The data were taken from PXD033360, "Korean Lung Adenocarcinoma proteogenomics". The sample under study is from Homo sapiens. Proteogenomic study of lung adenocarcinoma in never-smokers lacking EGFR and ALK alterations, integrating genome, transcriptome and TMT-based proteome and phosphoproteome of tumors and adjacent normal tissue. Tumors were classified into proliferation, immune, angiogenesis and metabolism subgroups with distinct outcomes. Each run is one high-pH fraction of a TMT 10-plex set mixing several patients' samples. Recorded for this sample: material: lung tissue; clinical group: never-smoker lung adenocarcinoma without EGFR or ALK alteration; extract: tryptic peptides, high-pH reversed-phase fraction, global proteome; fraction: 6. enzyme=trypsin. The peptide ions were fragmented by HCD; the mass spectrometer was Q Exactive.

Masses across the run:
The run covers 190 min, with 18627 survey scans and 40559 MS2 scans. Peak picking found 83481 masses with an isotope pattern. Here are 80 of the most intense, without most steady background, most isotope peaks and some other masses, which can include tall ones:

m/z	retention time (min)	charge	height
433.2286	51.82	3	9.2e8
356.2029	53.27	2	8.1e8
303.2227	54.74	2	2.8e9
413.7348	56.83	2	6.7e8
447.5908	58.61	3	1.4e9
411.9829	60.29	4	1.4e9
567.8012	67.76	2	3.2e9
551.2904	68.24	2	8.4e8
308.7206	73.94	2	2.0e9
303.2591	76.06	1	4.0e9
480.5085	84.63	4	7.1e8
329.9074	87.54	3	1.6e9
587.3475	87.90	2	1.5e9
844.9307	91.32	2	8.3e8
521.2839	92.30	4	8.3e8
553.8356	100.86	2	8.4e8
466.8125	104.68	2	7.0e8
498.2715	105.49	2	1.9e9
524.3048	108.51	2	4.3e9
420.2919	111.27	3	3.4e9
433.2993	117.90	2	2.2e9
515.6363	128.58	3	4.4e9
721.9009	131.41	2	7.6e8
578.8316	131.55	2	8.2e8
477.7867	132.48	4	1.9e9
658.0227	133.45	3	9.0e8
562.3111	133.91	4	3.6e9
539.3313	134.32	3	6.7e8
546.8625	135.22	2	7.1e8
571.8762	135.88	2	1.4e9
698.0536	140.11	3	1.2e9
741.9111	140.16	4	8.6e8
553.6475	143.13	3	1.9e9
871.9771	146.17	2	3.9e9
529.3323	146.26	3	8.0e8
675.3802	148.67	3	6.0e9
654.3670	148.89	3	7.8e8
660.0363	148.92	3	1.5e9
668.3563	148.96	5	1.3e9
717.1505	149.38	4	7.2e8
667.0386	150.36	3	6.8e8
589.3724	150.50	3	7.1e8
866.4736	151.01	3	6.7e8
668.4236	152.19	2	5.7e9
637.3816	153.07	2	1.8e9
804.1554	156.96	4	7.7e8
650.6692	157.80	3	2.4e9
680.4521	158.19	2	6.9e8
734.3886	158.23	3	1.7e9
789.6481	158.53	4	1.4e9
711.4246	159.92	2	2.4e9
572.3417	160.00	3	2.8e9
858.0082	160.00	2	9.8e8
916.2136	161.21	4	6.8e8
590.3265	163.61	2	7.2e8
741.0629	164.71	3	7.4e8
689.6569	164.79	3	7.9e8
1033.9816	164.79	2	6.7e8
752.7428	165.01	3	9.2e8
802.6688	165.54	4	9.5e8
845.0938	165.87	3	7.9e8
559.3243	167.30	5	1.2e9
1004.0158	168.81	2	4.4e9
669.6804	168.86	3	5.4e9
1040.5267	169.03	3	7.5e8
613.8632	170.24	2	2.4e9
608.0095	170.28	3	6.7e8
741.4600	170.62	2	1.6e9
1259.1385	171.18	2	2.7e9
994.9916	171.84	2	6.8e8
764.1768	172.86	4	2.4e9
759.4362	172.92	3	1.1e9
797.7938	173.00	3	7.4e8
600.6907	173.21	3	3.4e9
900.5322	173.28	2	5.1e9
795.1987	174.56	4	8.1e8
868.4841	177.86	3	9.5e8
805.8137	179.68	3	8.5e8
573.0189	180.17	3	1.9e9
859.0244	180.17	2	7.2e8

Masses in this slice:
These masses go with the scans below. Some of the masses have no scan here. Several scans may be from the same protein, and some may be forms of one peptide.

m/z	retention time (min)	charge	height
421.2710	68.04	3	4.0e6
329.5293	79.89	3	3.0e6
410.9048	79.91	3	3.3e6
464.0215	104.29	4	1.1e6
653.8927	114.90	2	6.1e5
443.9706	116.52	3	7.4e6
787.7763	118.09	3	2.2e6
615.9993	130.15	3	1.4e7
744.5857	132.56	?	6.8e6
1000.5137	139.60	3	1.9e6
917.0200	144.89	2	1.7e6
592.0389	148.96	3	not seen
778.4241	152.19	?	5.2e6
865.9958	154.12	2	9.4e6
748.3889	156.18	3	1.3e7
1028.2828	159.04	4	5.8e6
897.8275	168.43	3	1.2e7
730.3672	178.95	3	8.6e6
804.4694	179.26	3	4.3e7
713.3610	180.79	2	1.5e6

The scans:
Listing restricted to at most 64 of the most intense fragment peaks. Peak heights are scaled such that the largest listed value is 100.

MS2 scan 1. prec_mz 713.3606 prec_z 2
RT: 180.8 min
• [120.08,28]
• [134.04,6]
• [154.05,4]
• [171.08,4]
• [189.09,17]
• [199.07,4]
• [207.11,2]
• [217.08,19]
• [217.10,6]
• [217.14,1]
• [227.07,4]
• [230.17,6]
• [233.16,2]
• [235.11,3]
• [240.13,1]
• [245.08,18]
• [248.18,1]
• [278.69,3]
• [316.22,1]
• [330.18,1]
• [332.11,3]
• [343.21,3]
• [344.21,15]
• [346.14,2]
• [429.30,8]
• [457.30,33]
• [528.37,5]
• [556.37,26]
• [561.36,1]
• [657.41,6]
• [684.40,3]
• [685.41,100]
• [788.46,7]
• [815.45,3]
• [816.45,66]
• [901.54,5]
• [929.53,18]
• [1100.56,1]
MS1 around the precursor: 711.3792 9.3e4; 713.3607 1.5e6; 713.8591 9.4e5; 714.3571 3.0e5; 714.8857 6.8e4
Candidates:
- [+229.1629]-NLVEMLFSED (confidence 99%)
Matched peaks:
685.41 → b4
816.45 → b5
457.30 → b2
120.08 → imm F
556.37 → b3
217.08 → int SE
245.08 → y2-H2O
929.53 → b6
189.09 → int SE-CO
344.21 → b1
429.30 → a2
788.46 → a5
230.17 → whole tag
134.04 → y1
657.41 → a4
217.10 → int FS-H2O
528.37 → a3
901.54 → a6
199.07 → int SE-H2O
332.11 → y3-H2O
235.11 → int FS
207.11 → int FS-CO
316.22 → a1

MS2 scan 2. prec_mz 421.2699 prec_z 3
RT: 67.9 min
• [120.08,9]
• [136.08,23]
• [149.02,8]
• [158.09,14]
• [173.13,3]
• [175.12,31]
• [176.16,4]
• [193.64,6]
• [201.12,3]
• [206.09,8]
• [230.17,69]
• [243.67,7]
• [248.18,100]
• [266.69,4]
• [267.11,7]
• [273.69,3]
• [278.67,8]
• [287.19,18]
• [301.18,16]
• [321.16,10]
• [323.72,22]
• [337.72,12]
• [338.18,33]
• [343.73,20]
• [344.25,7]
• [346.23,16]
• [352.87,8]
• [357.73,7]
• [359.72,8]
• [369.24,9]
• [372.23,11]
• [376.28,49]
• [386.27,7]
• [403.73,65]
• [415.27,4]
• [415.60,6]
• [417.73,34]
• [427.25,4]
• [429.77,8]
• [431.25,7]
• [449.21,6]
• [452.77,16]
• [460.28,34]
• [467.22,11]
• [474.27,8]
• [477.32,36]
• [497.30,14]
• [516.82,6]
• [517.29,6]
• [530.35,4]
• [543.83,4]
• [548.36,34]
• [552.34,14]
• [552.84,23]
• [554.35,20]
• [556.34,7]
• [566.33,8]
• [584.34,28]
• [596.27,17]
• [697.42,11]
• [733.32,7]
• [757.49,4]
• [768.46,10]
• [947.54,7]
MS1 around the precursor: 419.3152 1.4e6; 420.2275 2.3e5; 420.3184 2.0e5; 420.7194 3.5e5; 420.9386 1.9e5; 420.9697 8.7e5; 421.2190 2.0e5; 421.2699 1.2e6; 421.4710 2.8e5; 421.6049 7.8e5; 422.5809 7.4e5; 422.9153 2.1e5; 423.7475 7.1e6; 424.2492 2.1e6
Candidates:
- [+229.1629]-RQSLATK[+229.1629] (confidence 99%)
Matched peaks:
230.17 → whole tag
376.28 → y1
477.32 → y2
548.36 → y3
584.34 → b3-NH3
301.18 → b3^2
497.30 → b2-NH3
697.42 → b4-NH3
768.46 → b5-NH3
429.77 → y6-H2O^2
386.27 → b1
357.73 → b4^2
193.64 → b1^2
530.35 → y3-H2O
415.27 → p-H2O^3

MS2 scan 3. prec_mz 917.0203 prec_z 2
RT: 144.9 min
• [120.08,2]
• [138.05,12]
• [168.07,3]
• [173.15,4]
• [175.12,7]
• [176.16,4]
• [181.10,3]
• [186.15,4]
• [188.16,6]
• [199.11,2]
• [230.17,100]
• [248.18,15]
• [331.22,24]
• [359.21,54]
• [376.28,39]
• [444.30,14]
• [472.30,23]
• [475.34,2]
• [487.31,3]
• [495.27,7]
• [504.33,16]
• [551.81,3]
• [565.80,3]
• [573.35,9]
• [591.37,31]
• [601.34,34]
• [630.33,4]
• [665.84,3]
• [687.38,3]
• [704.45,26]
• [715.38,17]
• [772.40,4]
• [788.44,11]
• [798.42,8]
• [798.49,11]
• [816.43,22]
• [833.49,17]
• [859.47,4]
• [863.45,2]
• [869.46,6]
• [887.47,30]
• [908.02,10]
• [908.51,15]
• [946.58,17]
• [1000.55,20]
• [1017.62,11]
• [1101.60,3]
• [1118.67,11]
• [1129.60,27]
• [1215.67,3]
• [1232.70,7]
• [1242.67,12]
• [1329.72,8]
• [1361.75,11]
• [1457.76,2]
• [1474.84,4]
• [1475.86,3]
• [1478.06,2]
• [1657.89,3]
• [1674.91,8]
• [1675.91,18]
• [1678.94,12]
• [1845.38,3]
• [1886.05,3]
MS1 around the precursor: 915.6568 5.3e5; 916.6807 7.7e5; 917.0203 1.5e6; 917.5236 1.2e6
Candidates:
- [+229.1629]-ELENTALELSQK[+229.1629] (confidence 99%)
Matched peaks:
230.17 → whole tag
359.21 → b1
376.28 → y1
601.34 → b3
591.37 → y3
887.47 → b6
1129.60 → b8
704.45 → y4
331.22 → a1
472.30 → b2
816.43 → b5
1000.55 → b7
833.49 → y5
946.58 → y6
715.38 → b4
504.33 → y2
908.51 → p-NH3^2
444.30 → a2
1242.67 → b9
788.44 → a5
1017.62 → y7
1361.75 → y10
1118.67 → y8
908.02 → p-H2O^2
573.35 → a3
1329.72 → b10
798.42 → b5-H2O
1232.70 → y9
869.46 → b6-H2O
1474.84 → y11
859.47 → a6
1101.60 → a8
487.31 → y2-NH3
1457.76 → b11

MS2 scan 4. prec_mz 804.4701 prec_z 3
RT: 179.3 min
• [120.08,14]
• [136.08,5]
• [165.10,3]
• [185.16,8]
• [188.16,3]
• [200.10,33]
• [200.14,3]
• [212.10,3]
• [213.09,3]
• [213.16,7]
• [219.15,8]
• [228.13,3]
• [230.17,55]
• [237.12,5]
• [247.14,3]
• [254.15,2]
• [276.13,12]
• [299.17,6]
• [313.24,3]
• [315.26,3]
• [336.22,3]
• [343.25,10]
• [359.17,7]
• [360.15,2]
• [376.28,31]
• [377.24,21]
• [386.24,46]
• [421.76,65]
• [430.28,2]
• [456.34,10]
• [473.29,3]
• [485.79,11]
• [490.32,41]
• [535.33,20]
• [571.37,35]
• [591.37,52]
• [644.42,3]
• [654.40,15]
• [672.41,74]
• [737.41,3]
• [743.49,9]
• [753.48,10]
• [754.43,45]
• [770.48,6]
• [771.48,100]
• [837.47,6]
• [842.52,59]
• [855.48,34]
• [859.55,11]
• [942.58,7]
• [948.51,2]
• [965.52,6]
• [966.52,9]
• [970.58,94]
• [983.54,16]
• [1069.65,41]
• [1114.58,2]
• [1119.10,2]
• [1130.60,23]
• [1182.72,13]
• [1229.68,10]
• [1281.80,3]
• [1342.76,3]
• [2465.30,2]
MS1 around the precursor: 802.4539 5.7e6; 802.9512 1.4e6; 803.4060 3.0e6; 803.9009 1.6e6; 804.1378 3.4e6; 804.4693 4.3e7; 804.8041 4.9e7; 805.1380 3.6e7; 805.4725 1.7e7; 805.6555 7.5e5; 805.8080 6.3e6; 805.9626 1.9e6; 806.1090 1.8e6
Candidates:
- [+229.1629]-IIDTVAQVIVFQTYTNK[+229.1629] (confidence 99%)
Matched peaks:
771.48 → b5
970.58 → b7
672.41 → b4
842.52 → b6
230.17 → whole tag
591.37 → y3
754.43 → y4
490.32 → y2
1069.65 → b8
571.37 → b3
855.48 → y5
200.10 → int AQ
376.28 → y1
1130.60 → y7
983.54 → y6
654.40 → b4-H2O
120.08 → imm F
1182.72 → b9
276.13 → int FQ
343.25 → b1
753.48 → b5-H2O
456.34 → b2
1229.68 → y8
743.49 → a5
966.52 → y6-NH3
219.15 → int VF-CO
185.16 → int VI-CO
942.58 → a7
213.16 → int VI
299.17 → int VAQ
837.47 → y5-H2O
965.52 → y6-H2O
136.08 → imm Y
247.14 → int VF
228.13 → int QV
200.14 → int QV-CO
473.29 → y2-NH3
1342.76 → y9
1281.80 → b10
644.42 → a4
315.26 → a1

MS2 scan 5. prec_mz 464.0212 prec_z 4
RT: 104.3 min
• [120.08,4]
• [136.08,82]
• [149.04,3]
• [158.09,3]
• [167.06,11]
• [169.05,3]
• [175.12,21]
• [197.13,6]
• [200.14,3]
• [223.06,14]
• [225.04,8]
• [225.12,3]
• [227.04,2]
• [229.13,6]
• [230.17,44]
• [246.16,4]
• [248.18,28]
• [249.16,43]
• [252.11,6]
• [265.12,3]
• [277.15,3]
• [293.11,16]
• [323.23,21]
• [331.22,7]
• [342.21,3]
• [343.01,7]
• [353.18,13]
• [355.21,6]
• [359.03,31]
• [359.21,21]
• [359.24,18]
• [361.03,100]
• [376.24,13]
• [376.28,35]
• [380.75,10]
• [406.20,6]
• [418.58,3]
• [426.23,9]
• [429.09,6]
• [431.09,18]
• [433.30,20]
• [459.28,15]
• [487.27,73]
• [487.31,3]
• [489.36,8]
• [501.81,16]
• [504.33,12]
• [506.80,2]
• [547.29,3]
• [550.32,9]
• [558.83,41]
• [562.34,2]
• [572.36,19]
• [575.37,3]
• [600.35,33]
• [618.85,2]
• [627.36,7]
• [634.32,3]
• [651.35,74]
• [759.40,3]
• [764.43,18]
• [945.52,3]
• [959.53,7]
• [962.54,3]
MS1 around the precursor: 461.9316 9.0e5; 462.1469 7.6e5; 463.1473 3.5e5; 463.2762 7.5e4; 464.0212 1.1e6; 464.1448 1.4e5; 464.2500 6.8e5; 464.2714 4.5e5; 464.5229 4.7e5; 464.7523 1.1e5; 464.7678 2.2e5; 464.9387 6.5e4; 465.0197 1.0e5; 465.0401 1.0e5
Candidates:
- [+229.1629]-EQIHNLEDRLK[+229.1629] (confidence 99%)
Matched peaks:
487.27 → b2
230.17 → whole tag
558.83 → y7^2
376.28 → y1
600.35 → b3
323.23 → y3^2
359.21 → b1
572.36 → a3
501.81 → y6^2
459.28 → a2
380.75 → y4^2
426.23 → b5^2
550.32 → y7-NH3^2
489.36 → y2
331.22 → a1
627.36 → y8^2
547.29 → b7^2
418.58 → y8^3
618.85 → y8-NH3^2

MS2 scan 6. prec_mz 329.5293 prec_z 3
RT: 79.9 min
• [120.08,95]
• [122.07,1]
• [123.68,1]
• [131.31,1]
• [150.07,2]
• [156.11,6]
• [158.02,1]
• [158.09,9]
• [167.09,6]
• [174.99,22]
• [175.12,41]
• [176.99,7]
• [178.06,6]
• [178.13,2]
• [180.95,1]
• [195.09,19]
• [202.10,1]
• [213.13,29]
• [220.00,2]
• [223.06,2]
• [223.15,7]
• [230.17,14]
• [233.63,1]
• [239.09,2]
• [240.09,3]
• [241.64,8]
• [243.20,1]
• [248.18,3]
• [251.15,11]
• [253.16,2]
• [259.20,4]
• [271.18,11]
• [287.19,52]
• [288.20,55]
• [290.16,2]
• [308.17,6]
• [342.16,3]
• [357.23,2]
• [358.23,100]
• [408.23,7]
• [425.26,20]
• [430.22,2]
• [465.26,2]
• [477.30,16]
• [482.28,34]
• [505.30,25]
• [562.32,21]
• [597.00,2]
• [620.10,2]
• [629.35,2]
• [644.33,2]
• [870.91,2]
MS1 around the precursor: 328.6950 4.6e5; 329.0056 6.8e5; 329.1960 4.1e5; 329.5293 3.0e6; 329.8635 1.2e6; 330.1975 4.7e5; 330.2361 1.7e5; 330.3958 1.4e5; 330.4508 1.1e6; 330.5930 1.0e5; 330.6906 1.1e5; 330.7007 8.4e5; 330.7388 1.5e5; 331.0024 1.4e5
Candidates:
- [+229.1629]-GAFGHLR (confidence 99%)
Matched peaks:
358.23 → b2
120.08 → imm F
288.20 → y2
287.19 → b1
175.12 → y1
482.28 → y4
213.13 → y3^2
505.30 → b3
562.32 → b4
425.26 → y3
195.09 → int GH
477.30 → a3
230.17 → whole tag
251.15 → int HL
271.18 → y2-NH3
158.09 → y1-NH3
241.64 → y4^2
408.23 → y3-NH3
223.15 → int HL-CO
167.09 → int GH-CO
308.17 → int GHL
259.20 → a1
342.16 → int FGH
465.26 → y4-NH3
629.35 → y5

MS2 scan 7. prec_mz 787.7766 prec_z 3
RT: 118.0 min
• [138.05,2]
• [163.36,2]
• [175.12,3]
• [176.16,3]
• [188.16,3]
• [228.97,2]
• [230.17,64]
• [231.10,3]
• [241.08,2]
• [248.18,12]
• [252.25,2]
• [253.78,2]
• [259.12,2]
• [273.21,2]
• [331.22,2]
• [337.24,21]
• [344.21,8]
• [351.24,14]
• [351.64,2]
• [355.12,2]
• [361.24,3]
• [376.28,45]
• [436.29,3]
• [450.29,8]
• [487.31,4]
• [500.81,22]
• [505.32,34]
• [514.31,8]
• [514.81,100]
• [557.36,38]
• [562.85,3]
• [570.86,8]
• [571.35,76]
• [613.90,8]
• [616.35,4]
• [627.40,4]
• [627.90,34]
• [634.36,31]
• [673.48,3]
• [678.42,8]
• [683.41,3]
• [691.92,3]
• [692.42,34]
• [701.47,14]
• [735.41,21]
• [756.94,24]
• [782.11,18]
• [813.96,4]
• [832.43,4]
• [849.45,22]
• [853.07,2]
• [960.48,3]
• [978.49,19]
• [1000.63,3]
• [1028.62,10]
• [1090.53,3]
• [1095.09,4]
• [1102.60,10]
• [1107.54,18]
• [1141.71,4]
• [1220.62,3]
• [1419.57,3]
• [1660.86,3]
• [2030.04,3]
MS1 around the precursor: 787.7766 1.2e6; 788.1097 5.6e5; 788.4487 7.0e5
Candidates:
- [+229.1629]-NK[+229.1629]PTELLEENTEEK[+229.1629] (confidence 99%)
Matched peaks:
514.81 → b5^2
571.35 → b6^2
230.17 → whole tag
376.28 → y1
505.32 → y2
692.42 → b8^2
627.90 → b7^2
634.36 → y3
756.94 → b9^2
849.45 → y5
735.41 → y4
978.49 → y6
782.11 → p-NH3^3
1107.54 → y7
701.47 → b2
351.24 → b2^2
1028.62 → b5
450.29 → b4^2
344.21 → b1
1141.71 → b6
813.96 → b10^2
487.31 → y2-H2O
832.43 → y5-NH3
616.35 → y3-H2O
1660.86 → y12
1220.62 → y8
673.48 → a2
960.48 → y6-H2O
231.10 → int TE
683.41 → b8-H2O^2
562.85 → b6-NH3^2

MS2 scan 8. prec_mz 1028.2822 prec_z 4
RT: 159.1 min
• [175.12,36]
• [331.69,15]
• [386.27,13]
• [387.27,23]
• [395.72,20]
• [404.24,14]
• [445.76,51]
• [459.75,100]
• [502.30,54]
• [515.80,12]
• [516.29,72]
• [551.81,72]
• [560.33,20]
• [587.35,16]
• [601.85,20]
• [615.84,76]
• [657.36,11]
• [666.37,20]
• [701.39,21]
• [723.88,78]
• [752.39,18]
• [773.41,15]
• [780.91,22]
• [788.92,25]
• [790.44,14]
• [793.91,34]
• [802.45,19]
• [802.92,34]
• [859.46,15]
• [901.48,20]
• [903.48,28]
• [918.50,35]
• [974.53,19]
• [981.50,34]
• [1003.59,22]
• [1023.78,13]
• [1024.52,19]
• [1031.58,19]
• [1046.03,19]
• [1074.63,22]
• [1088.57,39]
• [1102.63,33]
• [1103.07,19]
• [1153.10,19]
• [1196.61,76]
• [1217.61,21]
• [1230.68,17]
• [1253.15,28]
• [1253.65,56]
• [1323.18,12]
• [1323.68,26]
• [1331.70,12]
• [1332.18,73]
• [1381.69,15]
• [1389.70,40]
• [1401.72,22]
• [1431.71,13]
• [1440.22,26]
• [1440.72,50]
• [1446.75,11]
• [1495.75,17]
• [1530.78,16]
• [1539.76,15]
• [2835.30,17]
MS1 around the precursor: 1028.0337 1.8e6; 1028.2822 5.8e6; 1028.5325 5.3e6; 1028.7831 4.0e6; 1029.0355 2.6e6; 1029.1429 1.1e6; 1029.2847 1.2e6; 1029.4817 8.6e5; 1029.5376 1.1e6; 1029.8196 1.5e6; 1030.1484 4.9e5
Candidates:
- [+229.1629]-RFEQQLAQTDGTLSTLEFQREAIENATTNAEVLR picked at isotope +1 (confidence 99%)
Matched peaks:
459.75 → b5^2
723.88 → b10^2
615.84 → b8^2
1196.61 → y21^2
1332.18 → y24^2
551.81 → b7^2
516.29 → b6^2
1253.65 → y22^2 isotope
1440.72 → y26^2 isotope
1389.70 → y25^2
1088.57 → y10
175.12 → y1
918.50 → b5
793.91 → b12-H2O^2
981.50 → y17^2
802.92 → b12^2
1102.63 → b7
1253.15 → y22^2
903.48 → y8
1323.68 → y24-NH3^2
1440.22 → y26^2
387.27 → y3
1074.63 → a7
1401.72 → y13
1003.59 → a6
701.39 → y6
1217.61 → y11
666.37 → b9^2
901.48 → b5-NH3
395.72 → b4^2
1153.10 → y20^2
802.45 → y7
1031.58 → b6
1046.03 → y18^2
974.53 → y9
752.39 → b11^2
1230.68 → b8
1495.75 → y27-NH3^2
1530.78 → y14
587.35 → y5
773.41 → b4-NH3
331.69 → b3^2
1381.69 → b22-NH3^2
859.46 → b13^2
1539.76 → y28^2
790.44 → b4
1023.78 → p-NH3^4
386.27 → b1
1431.71 → y26-NH3^2
1323.18 → y24-H2O^2
657.36 → b9-H2O^2
1446.75 → b10

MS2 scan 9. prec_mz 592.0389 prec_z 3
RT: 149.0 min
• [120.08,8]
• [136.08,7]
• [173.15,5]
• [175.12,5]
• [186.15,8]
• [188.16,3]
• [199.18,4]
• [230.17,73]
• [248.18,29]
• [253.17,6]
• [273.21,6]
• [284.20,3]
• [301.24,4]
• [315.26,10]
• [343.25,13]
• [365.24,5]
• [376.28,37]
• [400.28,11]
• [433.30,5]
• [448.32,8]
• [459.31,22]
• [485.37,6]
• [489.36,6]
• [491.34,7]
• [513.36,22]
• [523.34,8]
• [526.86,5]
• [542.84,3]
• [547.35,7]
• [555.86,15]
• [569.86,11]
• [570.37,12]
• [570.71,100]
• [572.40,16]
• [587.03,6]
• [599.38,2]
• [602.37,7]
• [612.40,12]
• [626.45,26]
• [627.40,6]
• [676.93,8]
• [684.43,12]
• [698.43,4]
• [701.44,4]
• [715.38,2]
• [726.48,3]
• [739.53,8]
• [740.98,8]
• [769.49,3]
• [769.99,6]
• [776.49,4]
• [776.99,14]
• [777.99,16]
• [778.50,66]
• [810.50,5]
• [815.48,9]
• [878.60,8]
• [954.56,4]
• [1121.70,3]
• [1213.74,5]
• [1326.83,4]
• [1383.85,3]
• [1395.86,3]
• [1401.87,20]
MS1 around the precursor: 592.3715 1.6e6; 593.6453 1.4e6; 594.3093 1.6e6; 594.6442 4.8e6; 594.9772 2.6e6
Candidates:
- [+229.1629]-LGIILRNELM[+15.9949]K[+229.1629] (confidence 98%)
Matched peaks:
570.71 → p-CH4SO^3
230.17 → whole tag
376.28 → y1
626.45 → b4
513.36 → b3
459.31 → y2-CH4SO
572.40 → y3-CH4SO
343.25 → b1
400.28 → b2
569.86 → b8^2
315.26 → a1
815.48 → y5-CH4SO
878.60 → b6-NH3
739.53 → b5
448.32 → b6^2
485.37 → a3
701.44 → y4-CH4SO
1121.70 → b8-NH3
284.20 → int GII

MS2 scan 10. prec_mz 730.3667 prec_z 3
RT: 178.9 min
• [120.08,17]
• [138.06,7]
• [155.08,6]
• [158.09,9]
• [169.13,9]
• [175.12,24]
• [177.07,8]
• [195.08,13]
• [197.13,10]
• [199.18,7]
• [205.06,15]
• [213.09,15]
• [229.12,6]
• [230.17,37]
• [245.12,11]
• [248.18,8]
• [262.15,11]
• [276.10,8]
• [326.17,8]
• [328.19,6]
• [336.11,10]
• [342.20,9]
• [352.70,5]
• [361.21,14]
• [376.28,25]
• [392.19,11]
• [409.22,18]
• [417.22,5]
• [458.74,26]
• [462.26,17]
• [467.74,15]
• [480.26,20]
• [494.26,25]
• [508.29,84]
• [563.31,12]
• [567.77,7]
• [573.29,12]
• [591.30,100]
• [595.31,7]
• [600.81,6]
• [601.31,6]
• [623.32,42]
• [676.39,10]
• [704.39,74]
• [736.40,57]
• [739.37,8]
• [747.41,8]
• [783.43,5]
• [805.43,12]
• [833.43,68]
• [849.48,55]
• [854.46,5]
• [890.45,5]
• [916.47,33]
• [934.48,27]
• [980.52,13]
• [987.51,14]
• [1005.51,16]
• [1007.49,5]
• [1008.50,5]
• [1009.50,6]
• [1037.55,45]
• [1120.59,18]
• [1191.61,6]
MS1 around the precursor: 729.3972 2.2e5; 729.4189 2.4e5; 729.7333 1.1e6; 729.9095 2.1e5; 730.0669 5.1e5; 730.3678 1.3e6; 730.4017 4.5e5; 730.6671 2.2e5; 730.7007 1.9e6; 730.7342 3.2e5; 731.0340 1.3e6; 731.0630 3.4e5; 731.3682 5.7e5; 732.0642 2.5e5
Candidates:
- [+229.1629]-MTELETAM[+15.9949]GMIIDVFSR (confidence 99%)
Matched peaks:
591.30 → b3
508.29 → y4
704.39 → b4
833.43 → b5
736.40 → y6
849.48 → y7
1037.55 → y9
623.32 → y5
230.17 → whole tag
916.47 → b6-H2O
934.48 → b6
175.12 → y1
409.22 → y3
1120.59 → y10-CH4SO
120.08 → imm F
462.26 → b2
1005.51 → b7
205.06 → int M[+15.9949]G
987.51 → b7-H2O
361.21 → b1
980.52 → y8
573.29 → b3-H2O
563.31 → a3
805.43 → a5
245.12 → y2-NH3
392.19 → y3-NH3
262.15 → y2
676.39 → a4
336.11 → int M[+15.9949]GM
158.09 → y1-NH3
342.20 → int IID
276.10 → int AM[+15.9949]G
177.07 → int M[+15.9949]G-CO
1191.61 → y11-CH4SO
229.12 → int ID
328.19 → int IDV

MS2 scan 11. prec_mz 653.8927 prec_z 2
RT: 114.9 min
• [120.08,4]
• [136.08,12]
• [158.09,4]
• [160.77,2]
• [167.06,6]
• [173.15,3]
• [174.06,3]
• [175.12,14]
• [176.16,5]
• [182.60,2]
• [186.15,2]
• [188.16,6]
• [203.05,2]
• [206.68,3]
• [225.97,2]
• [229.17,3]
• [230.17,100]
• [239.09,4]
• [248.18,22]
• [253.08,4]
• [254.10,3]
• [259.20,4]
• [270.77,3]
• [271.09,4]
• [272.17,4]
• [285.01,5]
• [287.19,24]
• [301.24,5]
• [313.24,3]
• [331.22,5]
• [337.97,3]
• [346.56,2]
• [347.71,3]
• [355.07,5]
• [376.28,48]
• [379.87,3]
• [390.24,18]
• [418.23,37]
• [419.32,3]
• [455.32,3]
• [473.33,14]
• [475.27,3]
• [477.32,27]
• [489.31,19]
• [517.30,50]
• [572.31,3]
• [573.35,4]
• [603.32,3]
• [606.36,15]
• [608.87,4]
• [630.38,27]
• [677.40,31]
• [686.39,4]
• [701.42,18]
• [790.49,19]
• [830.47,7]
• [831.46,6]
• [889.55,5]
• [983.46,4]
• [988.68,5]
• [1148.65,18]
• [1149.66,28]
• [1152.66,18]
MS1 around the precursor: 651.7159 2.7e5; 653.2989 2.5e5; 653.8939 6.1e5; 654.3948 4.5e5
Candidates:
- [+229.1629]-GMVIAETK[+229.1629] (confidence 99%)
Matched peaks:
230.17 → whole tag
517.30 → b3
376.28 → y1
418.23 → b2
677.40 → y4
630.38 → b4
477.32 → y2
287.19 → b1
489.31 → a3
790.49 → y5
390.24 → a2
701.42 → b5
606.36 → y3
830.47 → b6
889.55 → y6
259.20 → a1

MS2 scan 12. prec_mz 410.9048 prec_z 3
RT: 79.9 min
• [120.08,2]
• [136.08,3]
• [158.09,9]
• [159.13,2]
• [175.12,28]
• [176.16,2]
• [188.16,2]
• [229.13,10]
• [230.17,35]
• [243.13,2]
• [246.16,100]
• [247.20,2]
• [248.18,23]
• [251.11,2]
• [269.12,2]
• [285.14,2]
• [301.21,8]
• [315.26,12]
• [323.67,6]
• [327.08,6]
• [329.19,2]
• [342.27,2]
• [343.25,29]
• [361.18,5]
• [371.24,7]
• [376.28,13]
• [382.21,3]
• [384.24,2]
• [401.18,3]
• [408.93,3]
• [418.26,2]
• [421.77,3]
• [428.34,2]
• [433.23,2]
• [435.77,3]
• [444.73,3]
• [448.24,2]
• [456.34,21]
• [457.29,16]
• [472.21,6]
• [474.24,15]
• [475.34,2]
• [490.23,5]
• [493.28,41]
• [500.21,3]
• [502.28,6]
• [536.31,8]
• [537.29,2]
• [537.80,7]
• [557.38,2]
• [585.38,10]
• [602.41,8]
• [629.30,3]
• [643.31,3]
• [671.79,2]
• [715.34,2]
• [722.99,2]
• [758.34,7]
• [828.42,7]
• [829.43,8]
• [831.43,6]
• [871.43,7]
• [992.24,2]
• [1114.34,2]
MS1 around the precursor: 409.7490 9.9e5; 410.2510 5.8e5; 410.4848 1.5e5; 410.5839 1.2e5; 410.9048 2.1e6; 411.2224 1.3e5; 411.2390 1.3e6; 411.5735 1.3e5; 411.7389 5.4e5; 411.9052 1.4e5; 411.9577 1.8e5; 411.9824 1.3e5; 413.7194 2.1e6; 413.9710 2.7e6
Candidates:
- [+229.1629]-ILEREDAR (confidence 99%)
Matched peaks:
246.16 → y2
493.28 → b6^2
230.17 → whole tag
343.25 → b1
175.12 → y1
456.34 → b2
315.26 → a1
585.38 → b3
229.13 → y2-NH3
158.09 → y1-NH3
758.34 → y6-NH3
371.24 → b4^2
871.43 → y7-NH3
323.67 → y5^2
472.21 → y4-H2O
490.23 → y4
361.18 → y3
435.77 → b5^2
444.73 → y7^2
629.30 → y5-NH3
401.18 → int RED
557.38 → a3
428.34 → a2
243.13 → int LE

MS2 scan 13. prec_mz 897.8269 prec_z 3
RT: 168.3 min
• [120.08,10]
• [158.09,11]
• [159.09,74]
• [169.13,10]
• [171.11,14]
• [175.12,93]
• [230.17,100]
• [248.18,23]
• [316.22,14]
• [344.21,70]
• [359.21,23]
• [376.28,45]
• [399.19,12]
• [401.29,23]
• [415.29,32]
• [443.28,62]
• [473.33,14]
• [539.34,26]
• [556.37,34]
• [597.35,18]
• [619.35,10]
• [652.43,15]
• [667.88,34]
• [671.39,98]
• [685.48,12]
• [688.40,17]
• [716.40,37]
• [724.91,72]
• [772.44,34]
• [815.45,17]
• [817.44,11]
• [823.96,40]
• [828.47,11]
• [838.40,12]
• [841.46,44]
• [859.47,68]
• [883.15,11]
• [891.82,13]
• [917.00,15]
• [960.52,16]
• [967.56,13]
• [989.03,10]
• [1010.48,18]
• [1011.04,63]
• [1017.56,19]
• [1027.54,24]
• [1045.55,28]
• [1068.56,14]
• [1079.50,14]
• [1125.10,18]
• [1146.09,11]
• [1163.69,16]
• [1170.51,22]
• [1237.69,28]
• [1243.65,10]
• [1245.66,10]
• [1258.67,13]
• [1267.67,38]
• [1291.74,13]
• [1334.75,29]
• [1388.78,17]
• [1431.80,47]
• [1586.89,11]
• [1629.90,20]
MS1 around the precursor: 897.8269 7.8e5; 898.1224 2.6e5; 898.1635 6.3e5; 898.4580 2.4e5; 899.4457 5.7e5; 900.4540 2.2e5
Candidates:
- [+229.1629]-NVLDTSWPTPPPALREASELLR (confidence 99%)
Matched peaks:
230.17 → whole tag
671.39 → b4
175.12 → y1
159.09 → imm W
724.91 → y13^2
344.21 → b1
859.47 → b6
1011.04 → y18^2
443.28 → b2
1431.80 → y13-NH3
841.46 → b6-H2O
823.96 → y15^2
716.40 → y13-NH3^2
772.44 → b5
667.88 → y12-NH3^2
556.37 → b3
415.29 → a2
1334.75 → y12-NH3
1045.55 → b7
1237.69 → y11-NH3
539.34 → b3-NH3
1027.54 → b7-H2O
401.29 → y3
1629.90 → y15-NH3
1017.56 → a7
1125.10 → y20^2
688.40 → y6
815.45 → y15-NH3^2
960.52 → y17^2
917.00 → y16^2
316.22 → a1
1068.56 → y19^2
891.82 → p-H2O^3
158.09 → y1-NH3
817.44 → y7
1146.09 → b19^2
619.35 → y11-NH3^2
1243.65 → b9

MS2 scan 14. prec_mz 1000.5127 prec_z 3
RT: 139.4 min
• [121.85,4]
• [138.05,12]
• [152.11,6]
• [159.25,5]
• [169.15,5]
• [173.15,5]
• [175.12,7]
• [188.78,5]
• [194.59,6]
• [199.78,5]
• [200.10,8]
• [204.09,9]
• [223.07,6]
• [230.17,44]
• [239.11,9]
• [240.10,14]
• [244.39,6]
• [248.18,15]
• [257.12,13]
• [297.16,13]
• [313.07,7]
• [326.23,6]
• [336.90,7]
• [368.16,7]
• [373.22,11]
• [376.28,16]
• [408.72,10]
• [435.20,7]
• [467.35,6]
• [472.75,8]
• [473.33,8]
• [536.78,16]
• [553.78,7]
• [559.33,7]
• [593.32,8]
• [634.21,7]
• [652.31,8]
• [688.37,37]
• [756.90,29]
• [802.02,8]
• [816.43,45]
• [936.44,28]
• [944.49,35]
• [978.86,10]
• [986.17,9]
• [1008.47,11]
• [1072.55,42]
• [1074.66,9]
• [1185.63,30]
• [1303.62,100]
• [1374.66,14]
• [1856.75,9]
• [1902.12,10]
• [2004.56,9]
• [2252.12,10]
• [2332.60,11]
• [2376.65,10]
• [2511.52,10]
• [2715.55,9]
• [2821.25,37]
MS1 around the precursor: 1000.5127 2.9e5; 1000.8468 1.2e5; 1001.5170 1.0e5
Candidates:
- [+229.1629]-ISEEQQQLQQALAPAQASSNSSTPTR (confidence 90%)
Matched peaks:
1303.62 → y13
816.43 → b5
230.17 → whole tag
1072.55 → b7
688.37 → b4
944.49 → b6
1185.63 → b8
936.44 → y9
1374.66 → y14
297.16 → int PAQ
257.12 → int QQ
373.22 → y3
652.31 → y13^2
200.10 → int QA
559.33 → b3
175.12 → y1

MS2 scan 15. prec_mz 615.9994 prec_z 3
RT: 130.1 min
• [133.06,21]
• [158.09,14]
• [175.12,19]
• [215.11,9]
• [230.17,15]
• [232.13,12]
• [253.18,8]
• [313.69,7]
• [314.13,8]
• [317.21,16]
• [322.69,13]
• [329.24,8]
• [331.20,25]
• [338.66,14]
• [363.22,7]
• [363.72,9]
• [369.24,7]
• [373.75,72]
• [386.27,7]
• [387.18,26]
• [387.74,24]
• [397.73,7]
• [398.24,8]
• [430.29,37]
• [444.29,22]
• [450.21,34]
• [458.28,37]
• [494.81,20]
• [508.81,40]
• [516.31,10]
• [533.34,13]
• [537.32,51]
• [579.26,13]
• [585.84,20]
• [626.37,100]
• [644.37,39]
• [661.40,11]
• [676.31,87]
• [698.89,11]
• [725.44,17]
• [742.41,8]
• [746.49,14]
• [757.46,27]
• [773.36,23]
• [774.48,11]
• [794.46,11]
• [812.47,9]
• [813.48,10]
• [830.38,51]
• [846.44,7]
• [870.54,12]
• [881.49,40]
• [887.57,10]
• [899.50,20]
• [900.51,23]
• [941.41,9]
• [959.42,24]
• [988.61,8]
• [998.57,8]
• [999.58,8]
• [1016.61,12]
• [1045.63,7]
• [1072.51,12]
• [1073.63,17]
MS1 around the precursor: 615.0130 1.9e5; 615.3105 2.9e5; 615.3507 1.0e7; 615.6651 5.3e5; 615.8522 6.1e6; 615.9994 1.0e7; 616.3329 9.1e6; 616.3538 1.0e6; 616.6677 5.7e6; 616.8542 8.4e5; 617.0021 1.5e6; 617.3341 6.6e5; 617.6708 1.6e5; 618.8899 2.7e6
Candidates:
- [+229.1629]-RFQLLEGPPESMGR (confidence 99%)
Matched peaks:
676.31 → y6
537.32 → b7^2
830.38 → y8
508.81 → b6^2
644.37 → b3-NH3
450.21 → y4
757.46 → b4-NH3
387.18 → y7^2
331.20 → b3^2
959.42 → y9
387.74 → b4^2
773.36 → y7
444.29 → b5^2
585.84 → b8^2
175.12 → y1
1073.63 → b7
230.17 → whole tag
158.09 → y1-NH3
746.49 → a4
338.66 → y6^2
579.26 → y5
533.34 → b2
322.69 → b3-NH3^2
1016.61 → b6
870.54 → b5-NH3
1072.51 → y10
698.89 → b10^2
661.40 → b3
774.48 → b4
516.31 → b2-NH3
887.57 → b5
941.41 → y9-H2O
215.11 → y2-NH3
742.41 → b11^2
999.58 → b6-NH3
988.61 → a6
314.13 → int PES
1045.63 → a7
386.27 → b1

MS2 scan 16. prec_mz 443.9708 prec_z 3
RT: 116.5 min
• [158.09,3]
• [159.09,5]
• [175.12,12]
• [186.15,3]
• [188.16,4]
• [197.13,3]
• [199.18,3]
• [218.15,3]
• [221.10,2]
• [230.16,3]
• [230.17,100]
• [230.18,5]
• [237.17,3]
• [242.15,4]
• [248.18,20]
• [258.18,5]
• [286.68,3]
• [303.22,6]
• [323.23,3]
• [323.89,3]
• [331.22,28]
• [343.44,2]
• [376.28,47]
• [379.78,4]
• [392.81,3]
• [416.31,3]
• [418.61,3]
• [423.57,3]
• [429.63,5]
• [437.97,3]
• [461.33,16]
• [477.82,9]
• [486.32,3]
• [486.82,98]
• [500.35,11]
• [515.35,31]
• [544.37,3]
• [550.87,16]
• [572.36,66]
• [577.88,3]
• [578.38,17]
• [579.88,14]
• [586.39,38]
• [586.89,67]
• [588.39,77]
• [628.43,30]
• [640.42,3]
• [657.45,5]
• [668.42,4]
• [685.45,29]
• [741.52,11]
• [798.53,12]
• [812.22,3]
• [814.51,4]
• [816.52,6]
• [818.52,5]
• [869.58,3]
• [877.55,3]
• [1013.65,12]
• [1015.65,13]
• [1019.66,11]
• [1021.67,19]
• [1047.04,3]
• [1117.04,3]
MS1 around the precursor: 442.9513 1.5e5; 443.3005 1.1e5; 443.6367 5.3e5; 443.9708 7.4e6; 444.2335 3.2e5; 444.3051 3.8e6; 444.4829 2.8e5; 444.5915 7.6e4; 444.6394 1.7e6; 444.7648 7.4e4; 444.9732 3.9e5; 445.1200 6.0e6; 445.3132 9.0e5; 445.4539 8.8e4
Candidates:
- [+229.1629]-TLQLLRK[+229.1629] (confidence 65%)
- [+229.1629]-TIQLLRK[+229.1629] (confidence 10%)
Matched peaks (top candidate):
230.17 → whole tag
572.36 → b3
376.28 → y1
515.35 → y2-NH3
628.43 → y3-NH3
685.45 → b4
331.22 → b1
798.53 → b5
500.35 → y6^2
741.52 → y4-NH3
477.82 → b6^2
303.22 → a1
258.18 → y2-NH3^2
657.45 → a4
668.42 → b4-NH3
379.78 → y4^2
544.37 → a3
869.58 → y5-NH3
437.97 → p-H2O^3
416.31 → a2
323.23 → y3^2

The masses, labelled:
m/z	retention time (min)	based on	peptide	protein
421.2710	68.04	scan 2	[+229.1629]-RQSLATK[+229.1629]	MYO1C
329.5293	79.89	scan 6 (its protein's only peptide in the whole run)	[+229.1629]-GAFGHLR	LRRC41 (rests on one peptide)
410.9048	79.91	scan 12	[+229.1629]-ILEREDAR	GOLGA4
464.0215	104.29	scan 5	[+229.1629]-EQIHNLEDRLK[+229.1629]	GOLGA4
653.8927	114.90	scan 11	[+229.1629]-GMVIAETK[+229.1629]	GOLGA4
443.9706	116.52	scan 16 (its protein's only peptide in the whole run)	[+229.1629]-TLQLLRK[+229.1629] (uncertain)	STAT5A (or a close relative), if the peptide is right (rests on one peptide)
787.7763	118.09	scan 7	[+229.1629]-NK[+229.1629]PTELLEENTEEK[+229.1629]	GOLGA4
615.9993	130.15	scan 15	[+229.1629]-RFQLLEGPPESMGR	GDI1
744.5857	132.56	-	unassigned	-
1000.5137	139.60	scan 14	[+229.1629]-ISEEQQQLQQALAPAQASSNSSTPTR	GOLGA4
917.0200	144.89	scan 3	[+229.1629]-ELENTALELSQK[+229.1629]	GOLGA4
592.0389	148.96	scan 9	[+229.1629]-LGIILRNELM[+15.9949]K[+229.1629]	OAT
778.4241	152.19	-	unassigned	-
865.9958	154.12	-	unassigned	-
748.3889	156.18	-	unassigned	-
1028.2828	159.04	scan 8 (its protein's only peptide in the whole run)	[+229.1629]-RFEQQLAQTDGTLSTLEFQREAIENATTNAEVLR picked at isotope +1	CHMP4A (rests on one peptide)
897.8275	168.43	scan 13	[+229.1629]-NVLDTSWPTPPPALREASELLR	MYO1C
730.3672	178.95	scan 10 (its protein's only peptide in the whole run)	[+229.1629]-MTELETAM[+15.9949]GMIIDVFSR	S100P (rests on one peptide)
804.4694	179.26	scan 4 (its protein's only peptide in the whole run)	[+229.1629]-IIDTVAQVIVFQTYTNK[+229.1629]	PARP4 (rests on one peptide)
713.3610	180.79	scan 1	[+229.1629]-NLVEMLFSED	TXNDC17

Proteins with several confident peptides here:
- Scans 2 and 13: 2 peptides of Unconventional myosin-Ic (MYO1C, O00159). These scans cover residues 734-740 and 827-848 of its 1063 residues.
- Scans 3, 5, 7, 11, 12 and 14: 6 peptides of Golgin subfamily A member 4 (GOLGA4, Q13439). These scans cover residues 9-34, 363-370, 984-995, 1894-1907, 2131-2141 and 2212-2219 of its 2230 residues.